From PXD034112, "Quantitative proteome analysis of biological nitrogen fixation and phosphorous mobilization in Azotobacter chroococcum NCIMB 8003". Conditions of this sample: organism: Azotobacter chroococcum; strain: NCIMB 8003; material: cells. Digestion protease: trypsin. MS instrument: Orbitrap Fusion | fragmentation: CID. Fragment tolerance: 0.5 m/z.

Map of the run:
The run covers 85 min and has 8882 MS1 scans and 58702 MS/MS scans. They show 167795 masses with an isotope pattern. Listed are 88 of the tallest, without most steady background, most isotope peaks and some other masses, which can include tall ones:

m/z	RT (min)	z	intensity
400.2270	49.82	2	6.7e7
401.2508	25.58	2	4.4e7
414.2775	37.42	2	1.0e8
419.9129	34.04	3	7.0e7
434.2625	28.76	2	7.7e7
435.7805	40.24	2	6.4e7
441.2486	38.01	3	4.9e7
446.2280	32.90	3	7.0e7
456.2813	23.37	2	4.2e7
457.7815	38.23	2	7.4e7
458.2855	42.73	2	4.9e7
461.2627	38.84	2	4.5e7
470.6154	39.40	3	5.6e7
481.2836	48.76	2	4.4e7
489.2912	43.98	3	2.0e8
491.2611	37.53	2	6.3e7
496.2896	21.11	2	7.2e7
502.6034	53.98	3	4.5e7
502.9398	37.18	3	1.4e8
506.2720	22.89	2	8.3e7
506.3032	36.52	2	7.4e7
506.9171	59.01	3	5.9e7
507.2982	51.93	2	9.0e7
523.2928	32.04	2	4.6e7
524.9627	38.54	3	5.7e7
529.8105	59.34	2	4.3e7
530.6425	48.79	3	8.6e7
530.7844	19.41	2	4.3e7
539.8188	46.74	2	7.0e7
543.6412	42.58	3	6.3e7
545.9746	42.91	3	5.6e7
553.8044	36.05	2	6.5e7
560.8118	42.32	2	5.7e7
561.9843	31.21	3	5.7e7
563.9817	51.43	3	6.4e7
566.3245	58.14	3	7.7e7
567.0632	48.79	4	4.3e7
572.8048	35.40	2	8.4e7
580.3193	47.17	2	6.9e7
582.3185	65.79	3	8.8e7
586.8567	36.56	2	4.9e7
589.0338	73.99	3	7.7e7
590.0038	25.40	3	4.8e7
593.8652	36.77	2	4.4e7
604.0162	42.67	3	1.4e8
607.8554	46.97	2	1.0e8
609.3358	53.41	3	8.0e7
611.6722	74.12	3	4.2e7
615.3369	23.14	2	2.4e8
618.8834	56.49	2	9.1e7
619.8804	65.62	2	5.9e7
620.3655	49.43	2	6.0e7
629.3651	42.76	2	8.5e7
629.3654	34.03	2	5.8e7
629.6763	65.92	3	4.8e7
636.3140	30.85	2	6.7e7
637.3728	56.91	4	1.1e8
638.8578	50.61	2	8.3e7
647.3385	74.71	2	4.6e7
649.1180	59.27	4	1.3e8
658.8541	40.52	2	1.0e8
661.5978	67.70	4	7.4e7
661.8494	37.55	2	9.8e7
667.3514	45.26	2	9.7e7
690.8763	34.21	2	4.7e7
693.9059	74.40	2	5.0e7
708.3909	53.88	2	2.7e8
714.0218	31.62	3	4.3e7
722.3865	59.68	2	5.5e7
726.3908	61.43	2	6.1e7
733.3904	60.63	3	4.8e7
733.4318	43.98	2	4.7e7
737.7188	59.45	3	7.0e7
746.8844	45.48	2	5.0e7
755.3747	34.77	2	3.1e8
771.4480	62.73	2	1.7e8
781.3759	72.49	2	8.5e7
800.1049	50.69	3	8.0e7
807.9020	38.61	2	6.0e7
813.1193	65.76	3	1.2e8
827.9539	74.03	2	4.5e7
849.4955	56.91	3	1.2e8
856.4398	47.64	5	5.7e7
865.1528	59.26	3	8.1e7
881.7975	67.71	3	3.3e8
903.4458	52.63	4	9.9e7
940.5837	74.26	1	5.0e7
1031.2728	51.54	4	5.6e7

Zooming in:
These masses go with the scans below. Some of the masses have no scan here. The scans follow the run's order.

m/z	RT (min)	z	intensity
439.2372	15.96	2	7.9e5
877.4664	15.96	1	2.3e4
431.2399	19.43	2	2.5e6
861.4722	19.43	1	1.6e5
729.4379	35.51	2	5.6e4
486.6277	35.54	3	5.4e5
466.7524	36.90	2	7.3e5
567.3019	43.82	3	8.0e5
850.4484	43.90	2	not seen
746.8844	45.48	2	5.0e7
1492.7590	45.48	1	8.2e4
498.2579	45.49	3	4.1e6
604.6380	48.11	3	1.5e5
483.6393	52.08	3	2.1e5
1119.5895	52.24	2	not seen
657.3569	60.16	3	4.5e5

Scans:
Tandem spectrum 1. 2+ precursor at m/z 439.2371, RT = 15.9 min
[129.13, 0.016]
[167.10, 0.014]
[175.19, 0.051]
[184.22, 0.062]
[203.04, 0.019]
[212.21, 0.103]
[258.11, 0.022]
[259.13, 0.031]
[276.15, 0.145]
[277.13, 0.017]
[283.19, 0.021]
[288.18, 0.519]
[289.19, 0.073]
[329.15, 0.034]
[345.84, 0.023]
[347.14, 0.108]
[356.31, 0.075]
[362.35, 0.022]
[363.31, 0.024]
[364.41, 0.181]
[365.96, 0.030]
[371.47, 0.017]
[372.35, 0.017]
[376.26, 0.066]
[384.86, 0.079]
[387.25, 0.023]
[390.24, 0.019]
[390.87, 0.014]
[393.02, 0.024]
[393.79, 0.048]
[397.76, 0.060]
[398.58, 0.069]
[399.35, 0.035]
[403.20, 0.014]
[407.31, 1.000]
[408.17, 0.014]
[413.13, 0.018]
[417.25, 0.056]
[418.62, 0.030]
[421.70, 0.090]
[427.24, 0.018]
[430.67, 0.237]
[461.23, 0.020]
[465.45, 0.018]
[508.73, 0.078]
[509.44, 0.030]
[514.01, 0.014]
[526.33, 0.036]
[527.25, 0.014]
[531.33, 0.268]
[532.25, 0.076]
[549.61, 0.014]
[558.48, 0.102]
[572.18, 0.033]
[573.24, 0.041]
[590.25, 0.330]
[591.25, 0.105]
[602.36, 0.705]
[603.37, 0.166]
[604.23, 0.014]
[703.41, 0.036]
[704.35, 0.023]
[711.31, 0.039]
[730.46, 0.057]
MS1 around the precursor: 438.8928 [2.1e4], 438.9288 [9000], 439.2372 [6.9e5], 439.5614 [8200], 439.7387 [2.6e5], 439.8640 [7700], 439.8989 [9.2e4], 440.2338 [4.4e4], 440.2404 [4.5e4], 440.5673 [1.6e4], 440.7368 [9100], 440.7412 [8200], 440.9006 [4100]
Labelled peaks: y1 = 175.19, y2 = 288.18, y3 = 417.25, y4 = 531.33, y5 = 602.36, y6 = 730.46, b2 = 276.15, b3 = 347.14, b4 = 461.23, b5 = 590.25, b6 = 703.41, b2-18 = 258.11, b2-17 = 259.13, b3-18 = 329.15, b5-18 = 572.18, b5-17 = 573.24, y4 M+1 = 532.25, b5 M+1 = 591.25, y5 M+1 = 603.37
Rank 1: M(+15.99)KANELR (confidence 0.99)

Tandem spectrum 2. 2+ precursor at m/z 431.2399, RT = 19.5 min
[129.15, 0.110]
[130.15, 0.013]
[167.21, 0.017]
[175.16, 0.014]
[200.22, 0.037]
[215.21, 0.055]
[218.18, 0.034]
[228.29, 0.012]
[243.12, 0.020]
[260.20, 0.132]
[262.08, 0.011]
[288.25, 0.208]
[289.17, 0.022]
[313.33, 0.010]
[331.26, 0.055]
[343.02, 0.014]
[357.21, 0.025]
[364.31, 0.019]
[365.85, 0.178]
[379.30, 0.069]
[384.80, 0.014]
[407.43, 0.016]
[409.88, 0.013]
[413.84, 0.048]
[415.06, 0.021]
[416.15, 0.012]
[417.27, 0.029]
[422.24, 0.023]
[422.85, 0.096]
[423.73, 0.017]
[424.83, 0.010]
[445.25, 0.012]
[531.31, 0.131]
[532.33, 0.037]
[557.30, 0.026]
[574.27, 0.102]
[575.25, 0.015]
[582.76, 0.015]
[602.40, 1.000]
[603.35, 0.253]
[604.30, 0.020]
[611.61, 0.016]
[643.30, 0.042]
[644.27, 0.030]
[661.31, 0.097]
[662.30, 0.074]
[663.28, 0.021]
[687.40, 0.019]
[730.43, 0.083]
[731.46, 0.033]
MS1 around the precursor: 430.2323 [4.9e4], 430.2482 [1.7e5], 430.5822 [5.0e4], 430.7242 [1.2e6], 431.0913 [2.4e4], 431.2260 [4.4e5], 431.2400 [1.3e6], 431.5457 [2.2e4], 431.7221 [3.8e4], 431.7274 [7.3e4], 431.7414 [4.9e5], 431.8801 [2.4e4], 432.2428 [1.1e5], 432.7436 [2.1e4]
Relative to scan 1, the neutral mass is about 15.99 Da lighter. The peaks in common include scan 1's y2, y3, y4, y5 and y6. Moved by the same mass: that scan's b2 to 260.20, b3 to 331.26, b5 to 574.27.
Labelled peaks: y2 = 288.25, y3 = 417.27, y4 = 531.31, y5 = 602.40, y6 = 730.43, y6^2+ = 365.85, b2 = 260.20, b3 = 331.26, b5 = 574.27, b5-17 = 557.30, precursor-18^2+ = 422.24, y4 M+1 = 532.33, b5 M+1 = 575.25, y5 M+1 = 603.35, y6 M+1 = 731.46
Rank 1: MKANELR (confidence 0.99)

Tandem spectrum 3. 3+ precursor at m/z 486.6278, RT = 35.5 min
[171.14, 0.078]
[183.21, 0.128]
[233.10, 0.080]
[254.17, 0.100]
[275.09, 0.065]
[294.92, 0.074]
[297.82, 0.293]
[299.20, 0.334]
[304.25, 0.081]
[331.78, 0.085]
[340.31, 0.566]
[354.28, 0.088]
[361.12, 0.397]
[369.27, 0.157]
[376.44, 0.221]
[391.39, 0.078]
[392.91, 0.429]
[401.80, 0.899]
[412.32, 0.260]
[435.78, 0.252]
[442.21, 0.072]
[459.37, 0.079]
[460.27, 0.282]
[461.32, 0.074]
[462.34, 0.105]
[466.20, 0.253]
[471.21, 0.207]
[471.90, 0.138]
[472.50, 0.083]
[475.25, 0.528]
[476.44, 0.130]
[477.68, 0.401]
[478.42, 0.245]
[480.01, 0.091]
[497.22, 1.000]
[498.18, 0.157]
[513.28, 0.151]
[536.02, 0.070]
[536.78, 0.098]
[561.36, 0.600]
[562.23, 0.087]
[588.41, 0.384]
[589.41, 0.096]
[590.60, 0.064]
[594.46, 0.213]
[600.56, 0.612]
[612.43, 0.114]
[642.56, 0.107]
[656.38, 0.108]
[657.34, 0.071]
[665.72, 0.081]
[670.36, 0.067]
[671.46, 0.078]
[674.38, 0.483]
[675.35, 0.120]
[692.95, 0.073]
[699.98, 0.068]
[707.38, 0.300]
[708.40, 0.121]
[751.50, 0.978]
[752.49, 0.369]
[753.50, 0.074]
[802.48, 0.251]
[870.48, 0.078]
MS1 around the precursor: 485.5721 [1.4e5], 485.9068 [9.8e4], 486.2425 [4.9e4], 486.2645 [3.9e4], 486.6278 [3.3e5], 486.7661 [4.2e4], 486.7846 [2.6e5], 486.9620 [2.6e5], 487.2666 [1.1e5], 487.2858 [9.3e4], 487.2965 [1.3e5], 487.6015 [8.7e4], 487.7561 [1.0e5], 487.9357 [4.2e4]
Labelled peaks: y2 = 275.09, y4 = 475.25, y5 = 588.41, y5^2+ = 294.92, y6 = 751.50, y6^2+ = 376.44, b2 = 254.17, b3 = 369.27, b4 = 497.22, b5^2+ = 297.82, b6 = 707.38, b6^2+ = 354.28, b7 = 870.48, b7^2+ = 435.78, b9^2+ = 536.02, b11^2+ = 656.38, y11-18^2+ = 642.56, y4 M+1 = 476.44, b4 M+1 = 498.18, y5 M+1 = 589.41, b6 M+1 = 708.40, y6 M+1 = 752.49
Rank 1: RPDQPIYLSIKK (confidence 0.99)

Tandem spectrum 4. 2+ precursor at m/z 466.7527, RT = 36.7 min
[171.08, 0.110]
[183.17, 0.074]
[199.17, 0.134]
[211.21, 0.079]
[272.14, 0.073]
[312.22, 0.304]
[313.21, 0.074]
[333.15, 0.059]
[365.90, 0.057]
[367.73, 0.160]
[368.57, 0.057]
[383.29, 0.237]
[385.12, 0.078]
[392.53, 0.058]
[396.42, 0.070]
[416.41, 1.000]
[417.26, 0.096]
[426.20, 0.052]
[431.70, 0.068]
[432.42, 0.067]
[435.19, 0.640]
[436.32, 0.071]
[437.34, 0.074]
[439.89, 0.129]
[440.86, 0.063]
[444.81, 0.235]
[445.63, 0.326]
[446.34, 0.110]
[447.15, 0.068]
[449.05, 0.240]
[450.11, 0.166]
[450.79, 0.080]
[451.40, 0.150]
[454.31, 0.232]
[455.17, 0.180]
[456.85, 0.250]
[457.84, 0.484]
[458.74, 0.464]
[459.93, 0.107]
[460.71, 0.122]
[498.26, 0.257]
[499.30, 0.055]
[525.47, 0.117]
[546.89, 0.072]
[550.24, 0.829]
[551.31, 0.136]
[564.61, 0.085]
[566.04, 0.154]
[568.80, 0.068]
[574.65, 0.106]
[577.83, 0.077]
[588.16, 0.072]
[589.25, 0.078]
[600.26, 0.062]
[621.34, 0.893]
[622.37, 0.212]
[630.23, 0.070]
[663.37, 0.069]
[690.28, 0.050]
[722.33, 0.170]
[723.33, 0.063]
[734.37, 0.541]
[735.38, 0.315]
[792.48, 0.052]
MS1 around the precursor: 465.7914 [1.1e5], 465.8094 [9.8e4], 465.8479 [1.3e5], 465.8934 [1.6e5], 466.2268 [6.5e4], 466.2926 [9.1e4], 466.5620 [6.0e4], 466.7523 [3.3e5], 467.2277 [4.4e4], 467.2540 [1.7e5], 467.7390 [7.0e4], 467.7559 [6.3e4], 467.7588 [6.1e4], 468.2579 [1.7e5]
Labelled peaks: y2 = 272.14, y3 = 435.19, y4 = 550.24, y5 = 621.34, y6 = 734.37, y6^2+ = 367.73, y7^2+ = 416.41, b2 = 199.17, b3 = 312.22, b4 = 383.29, b5 = 498.26, a2 = 171.08, precursor-18^2+ = 457.84, y3 M+1 = 436.32, b5 M+1 = 499.30, y4 M+1 = 551.31, y5 M+1 = 622.37, y6 M+1 = 735.38
Rank 1: TPLADYPR (confidence 0.99)

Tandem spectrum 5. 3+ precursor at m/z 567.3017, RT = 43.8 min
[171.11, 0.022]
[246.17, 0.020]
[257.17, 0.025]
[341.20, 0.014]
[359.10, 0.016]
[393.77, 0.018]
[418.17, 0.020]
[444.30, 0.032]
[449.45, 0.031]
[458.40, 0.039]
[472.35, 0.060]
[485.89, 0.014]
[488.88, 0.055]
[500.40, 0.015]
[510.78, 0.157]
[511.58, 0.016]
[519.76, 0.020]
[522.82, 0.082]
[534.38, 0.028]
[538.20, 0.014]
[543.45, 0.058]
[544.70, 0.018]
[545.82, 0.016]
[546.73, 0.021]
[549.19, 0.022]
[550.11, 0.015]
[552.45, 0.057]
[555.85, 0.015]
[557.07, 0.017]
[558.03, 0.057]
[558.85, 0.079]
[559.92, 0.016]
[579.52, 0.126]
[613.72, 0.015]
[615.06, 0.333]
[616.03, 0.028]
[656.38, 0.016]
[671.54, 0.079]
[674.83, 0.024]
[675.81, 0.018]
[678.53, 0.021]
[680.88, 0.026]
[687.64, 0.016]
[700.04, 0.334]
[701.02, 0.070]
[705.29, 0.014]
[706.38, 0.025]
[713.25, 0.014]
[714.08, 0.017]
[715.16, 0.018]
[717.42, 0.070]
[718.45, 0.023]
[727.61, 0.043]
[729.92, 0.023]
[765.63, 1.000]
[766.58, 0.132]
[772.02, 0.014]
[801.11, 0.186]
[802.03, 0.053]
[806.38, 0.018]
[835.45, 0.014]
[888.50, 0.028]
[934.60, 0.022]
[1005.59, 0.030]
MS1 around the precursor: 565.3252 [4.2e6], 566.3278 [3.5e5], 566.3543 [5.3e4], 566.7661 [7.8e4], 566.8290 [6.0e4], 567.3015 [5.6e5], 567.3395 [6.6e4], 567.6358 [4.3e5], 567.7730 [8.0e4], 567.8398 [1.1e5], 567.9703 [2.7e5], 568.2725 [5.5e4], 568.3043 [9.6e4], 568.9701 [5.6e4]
Labelled peaks: y8^2+ = 522.82, y9^2+ = 579.52, y10^2+ = 615.06, y12^2+ = 700.04, y13^2+ = 765.63, y13^3+ = 510.78, y14^2+ = 801.11, b2 = 171.11, b5 = 472.35
Rank 1: VAMGLAIEEPQKEER (confidence 0.99)

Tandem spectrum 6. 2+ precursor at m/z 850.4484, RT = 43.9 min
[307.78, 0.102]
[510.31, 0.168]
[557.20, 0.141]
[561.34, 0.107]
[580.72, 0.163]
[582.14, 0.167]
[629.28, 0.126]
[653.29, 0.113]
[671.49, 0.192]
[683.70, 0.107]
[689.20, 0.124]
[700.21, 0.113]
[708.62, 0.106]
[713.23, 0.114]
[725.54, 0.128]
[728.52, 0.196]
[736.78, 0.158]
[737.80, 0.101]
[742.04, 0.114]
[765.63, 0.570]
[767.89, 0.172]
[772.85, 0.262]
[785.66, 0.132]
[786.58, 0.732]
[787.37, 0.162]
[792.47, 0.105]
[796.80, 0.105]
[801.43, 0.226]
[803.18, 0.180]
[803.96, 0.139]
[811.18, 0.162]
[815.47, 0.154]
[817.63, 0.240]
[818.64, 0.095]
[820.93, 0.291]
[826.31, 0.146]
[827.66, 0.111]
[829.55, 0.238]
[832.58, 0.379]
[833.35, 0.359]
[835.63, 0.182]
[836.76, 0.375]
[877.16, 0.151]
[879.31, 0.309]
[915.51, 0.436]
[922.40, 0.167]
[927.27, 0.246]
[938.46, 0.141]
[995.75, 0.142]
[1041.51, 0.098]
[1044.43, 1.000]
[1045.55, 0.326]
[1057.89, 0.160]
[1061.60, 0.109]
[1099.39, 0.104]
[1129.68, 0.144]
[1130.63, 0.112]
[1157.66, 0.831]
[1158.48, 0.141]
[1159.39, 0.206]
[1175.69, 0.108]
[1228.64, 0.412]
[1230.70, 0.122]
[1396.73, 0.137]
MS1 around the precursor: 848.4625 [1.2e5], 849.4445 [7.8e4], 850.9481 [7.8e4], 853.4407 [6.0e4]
Labelled peaks: y4 = 561.34, y6 = 786.58, y7 = 915.51, y8 = 1044.43, y9 = 1157.66, y10 = 1228.64, y12^2+ = 700.21, y13^2+ = 765.63, b13 = 1396.73, y11^2+ or y5-18 = 671.49, y8 M+1 = 1045.55, y9 M+1 = 1158.48
Rank 1: VAMGLAIEEPQKEER (confidence 0.99)

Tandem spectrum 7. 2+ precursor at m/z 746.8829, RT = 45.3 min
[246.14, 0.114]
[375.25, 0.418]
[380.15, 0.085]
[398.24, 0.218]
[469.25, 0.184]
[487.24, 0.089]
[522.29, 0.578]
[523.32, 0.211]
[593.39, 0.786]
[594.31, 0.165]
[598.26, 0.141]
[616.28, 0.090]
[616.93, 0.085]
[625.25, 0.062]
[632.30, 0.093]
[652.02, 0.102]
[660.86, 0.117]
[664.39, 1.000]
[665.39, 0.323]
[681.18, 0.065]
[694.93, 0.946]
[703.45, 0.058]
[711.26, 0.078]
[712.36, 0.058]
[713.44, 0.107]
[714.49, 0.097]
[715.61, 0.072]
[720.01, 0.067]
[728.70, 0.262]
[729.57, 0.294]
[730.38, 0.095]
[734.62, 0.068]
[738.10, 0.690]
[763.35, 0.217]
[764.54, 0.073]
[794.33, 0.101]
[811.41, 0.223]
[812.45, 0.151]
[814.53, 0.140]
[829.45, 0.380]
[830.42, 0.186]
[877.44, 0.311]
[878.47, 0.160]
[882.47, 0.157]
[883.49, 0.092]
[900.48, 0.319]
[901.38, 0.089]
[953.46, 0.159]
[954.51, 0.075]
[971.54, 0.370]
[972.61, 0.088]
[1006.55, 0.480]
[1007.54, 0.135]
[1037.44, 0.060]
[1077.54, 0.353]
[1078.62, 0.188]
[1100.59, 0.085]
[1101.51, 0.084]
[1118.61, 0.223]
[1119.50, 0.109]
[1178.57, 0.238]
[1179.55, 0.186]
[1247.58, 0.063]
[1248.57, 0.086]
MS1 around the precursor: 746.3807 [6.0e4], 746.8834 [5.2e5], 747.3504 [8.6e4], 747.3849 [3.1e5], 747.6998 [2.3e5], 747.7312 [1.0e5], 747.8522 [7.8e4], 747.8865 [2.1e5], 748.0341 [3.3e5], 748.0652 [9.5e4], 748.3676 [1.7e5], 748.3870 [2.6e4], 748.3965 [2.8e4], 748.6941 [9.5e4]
Labelled peaks: y2 = 246.14, y3 = 375.25, y4 = 522.29, y5 = 593.39, y6 = 664.39, y7 = 763.35, y8 = 877.44, y9 = 1006.55, y10 = 1077.54, y11 = 1178.57, y12^2+ = 625.25, y13^2+ = 660.86, y14^2+ = 711.26, b6 = 487.24, b7 = 616.28, b8 = 730.38, b9 = 829.45, b10 = 900.48, b11 = 971.54, b12 = 1118.61, b13 = 1247.58, y13-18^2+ = 652.02, b5-18 = 398.24, b6-18 = 469.25, b7-18 = 598.26, b8-17 = 713.44, b9-18 = 811.41, b10-18 = 882.47, b11-18 = 953.46, b12-18 = 1100.59, precursor-18^2+ = 738.10, y4 M+1 = 523.32, y5 M+1 = 594.31, y6 M+1 = 665.39, y7 M+1 = 764.54, b9 M+1 = 830.42, y8 M+1 = 878.47, b10 M+1 = 901.38, b11 M+1 = 972.61, y9 M+1 = 1007.54, y10 M+1 = 1078.62, b12 M+1 = 1119.50, y11 M+1 = 1179.55
Rank 1: ATAATAENVAAFEAR (confidence 0.99)

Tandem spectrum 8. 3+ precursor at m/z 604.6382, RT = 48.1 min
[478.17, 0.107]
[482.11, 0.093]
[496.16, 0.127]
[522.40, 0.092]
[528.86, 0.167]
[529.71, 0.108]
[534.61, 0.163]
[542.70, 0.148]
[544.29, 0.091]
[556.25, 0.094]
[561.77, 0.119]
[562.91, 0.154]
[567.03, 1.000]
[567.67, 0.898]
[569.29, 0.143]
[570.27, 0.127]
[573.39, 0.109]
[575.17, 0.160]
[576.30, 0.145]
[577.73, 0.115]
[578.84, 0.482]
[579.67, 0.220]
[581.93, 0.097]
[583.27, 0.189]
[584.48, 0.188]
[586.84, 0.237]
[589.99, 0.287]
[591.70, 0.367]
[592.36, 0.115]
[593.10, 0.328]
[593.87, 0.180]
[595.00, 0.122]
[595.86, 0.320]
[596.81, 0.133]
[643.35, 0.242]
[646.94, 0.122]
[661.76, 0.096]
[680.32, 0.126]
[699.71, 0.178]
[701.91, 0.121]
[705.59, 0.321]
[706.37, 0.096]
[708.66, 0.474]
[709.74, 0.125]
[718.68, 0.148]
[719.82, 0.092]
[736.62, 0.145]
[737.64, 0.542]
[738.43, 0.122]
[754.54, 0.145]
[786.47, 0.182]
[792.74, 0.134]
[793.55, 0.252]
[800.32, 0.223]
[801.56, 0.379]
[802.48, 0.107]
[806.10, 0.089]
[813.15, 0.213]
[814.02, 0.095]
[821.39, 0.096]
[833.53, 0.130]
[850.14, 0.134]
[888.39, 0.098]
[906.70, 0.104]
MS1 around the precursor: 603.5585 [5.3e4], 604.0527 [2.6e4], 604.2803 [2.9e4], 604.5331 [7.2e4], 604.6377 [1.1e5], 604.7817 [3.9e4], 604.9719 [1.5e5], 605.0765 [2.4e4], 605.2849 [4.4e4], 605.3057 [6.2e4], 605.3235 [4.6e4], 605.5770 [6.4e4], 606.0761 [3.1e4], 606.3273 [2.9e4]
Labelled peaks: y12^2+ = 708.66, y13^2+ = 737.64, y14^2+ = 801.56, y15^2+ = 850.14, y15^3+ = 567.03, b7 = 821.39, b15^2+ = 833.53
Rank 1: LPQGFDYAQADMATRK (confidence 0.75)

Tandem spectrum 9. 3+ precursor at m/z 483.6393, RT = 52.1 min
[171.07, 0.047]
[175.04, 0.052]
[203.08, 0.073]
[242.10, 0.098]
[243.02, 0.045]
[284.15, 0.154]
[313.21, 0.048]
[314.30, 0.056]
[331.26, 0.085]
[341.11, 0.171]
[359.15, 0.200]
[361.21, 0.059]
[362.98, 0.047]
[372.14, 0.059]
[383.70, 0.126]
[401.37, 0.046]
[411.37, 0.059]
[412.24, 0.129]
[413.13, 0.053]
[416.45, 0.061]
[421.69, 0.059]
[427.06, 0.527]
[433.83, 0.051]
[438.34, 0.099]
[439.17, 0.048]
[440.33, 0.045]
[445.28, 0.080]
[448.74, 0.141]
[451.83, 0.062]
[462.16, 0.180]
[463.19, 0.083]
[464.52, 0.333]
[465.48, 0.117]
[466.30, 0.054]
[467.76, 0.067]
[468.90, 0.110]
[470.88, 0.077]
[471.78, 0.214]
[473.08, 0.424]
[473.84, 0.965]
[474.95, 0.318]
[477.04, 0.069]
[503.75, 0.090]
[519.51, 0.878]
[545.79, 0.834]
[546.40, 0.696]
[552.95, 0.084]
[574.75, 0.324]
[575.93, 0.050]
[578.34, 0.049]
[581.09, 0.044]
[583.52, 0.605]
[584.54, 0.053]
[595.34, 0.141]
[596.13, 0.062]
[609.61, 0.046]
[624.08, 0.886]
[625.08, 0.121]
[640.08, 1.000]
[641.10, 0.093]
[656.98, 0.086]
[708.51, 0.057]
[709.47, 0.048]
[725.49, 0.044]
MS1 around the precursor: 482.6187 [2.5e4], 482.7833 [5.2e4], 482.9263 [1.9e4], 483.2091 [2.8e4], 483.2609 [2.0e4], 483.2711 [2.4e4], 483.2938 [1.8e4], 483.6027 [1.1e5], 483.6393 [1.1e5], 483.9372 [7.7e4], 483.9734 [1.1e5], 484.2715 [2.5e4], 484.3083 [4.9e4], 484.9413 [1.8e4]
Labelled peaks: y8^2+ = 470.88, y9^2+ = 519.51, y10^2+ = 583.52, y11^2+ = 640.08, y11^3+ = 427.06, b2 = 171.07, b3 = 284.15, b4 = 412.24, b11^2+ = 595.34, y2-18 = 242.10
Rank 1: GLIQPENIPVKIK (confidence 0.90)

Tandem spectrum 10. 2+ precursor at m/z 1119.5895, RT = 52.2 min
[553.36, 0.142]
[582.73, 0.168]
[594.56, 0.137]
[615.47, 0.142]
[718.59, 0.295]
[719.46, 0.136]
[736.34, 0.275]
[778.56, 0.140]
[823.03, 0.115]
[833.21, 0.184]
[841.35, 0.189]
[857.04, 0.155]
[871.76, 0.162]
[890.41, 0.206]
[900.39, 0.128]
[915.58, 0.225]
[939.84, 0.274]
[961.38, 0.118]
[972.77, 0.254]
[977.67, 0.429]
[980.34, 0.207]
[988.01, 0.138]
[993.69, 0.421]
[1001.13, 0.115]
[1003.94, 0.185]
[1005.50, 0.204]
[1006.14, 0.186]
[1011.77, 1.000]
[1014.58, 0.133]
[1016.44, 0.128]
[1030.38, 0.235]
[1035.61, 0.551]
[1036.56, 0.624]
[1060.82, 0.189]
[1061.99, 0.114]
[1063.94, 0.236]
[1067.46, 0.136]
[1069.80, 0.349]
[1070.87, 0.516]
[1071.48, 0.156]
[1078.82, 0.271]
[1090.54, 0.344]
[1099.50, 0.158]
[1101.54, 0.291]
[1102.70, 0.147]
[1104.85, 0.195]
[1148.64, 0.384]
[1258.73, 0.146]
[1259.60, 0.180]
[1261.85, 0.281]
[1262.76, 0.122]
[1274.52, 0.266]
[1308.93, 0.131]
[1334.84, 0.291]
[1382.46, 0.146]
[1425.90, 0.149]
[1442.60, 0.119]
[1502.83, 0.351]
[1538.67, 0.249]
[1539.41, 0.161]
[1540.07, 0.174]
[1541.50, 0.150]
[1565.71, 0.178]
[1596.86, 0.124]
Labelled peaks: y7 = 736.34, y10 = 1035.61, y11 = 1148.64, y12 = 1261.85, y14 = 1538.67, y18^2+ = 1011.77, b8 = 977.67, b9 = 1090.54, b11 = 1274.52, b13 = 1502.83, y12 M+1 = 1262.76
Rank 1: TDIQNKNYIIALDQGTTSSR (confidence 0.90)

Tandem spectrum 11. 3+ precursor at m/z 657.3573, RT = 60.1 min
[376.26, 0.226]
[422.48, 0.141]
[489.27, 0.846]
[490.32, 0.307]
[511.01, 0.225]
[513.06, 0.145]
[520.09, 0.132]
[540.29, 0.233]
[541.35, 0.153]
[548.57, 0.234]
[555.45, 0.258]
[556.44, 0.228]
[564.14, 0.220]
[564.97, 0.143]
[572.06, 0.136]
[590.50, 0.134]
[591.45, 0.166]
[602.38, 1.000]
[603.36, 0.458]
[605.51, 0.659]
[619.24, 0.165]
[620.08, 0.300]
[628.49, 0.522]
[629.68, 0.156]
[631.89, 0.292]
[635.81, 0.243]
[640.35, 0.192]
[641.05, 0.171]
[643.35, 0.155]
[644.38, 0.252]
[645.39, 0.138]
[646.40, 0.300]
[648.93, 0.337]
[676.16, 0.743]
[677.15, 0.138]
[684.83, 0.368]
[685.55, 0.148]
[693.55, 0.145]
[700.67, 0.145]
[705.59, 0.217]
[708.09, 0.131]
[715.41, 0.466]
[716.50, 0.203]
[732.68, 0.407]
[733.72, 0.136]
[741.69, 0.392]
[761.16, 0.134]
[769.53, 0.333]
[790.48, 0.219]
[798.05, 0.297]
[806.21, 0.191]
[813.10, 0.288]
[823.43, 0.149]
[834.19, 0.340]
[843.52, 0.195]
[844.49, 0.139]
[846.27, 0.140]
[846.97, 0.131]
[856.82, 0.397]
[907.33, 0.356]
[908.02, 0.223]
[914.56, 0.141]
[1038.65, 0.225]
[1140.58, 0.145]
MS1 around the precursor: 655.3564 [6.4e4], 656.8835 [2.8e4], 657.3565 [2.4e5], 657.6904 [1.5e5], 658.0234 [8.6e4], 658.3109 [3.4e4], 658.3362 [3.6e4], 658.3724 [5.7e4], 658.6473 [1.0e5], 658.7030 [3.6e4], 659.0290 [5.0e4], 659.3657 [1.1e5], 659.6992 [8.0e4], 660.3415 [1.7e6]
Labelled peaks: y3 = 376.26, y4 = 489.27, y5 = 602.38, y6 = 715.41, y7 = 843.52, y7^2+ = 422.48, y8 = 914.56, y12^2+ = 693.55, y15^2+ = 813.10, y16^2+ = 856.82, b12^2+ = 628.49, b13^2+ = 684.83, b14^2+ = 741.69, b15^2+ = 798.05, b11-18^2+ = 555.45, y4 M+1 = 490.32, y5 M+1 = 603.36, y6 M+1 = 716.50
Rank 1: EESPAARDSIAQILINSR (confidence 0.99)

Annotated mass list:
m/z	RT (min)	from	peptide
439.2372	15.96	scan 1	M(+15.99)KANELR
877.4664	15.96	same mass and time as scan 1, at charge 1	M(+15.99)KANELR
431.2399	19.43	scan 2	MKANELR
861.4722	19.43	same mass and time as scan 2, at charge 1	MKANELR
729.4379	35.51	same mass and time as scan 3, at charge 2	RPDQPIYLSIKK
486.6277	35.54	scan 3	RPDQPIYLSIKK
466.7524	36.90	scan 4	TPLADYPR
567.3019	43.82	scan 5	VAMGLAIEEPQKEER
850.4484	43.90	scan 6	VAMGLAIEEPQKEER
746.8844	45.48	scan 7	ATAATAENVAAFEAR
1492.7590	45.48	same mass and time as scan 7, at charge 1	ATAATAENVAAFEAR
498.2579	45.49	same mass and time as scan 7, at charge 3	ATAATAENVAAFEAR
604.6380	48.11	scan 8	LPQGFDYAQADMATRK (uncertain)
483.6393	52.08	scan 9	GLIQPENIPVKIK
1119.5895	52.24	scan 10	TDIQNKNYIIALDQGTTSSR
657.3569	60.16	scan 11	EESPAARDSIAQILINSR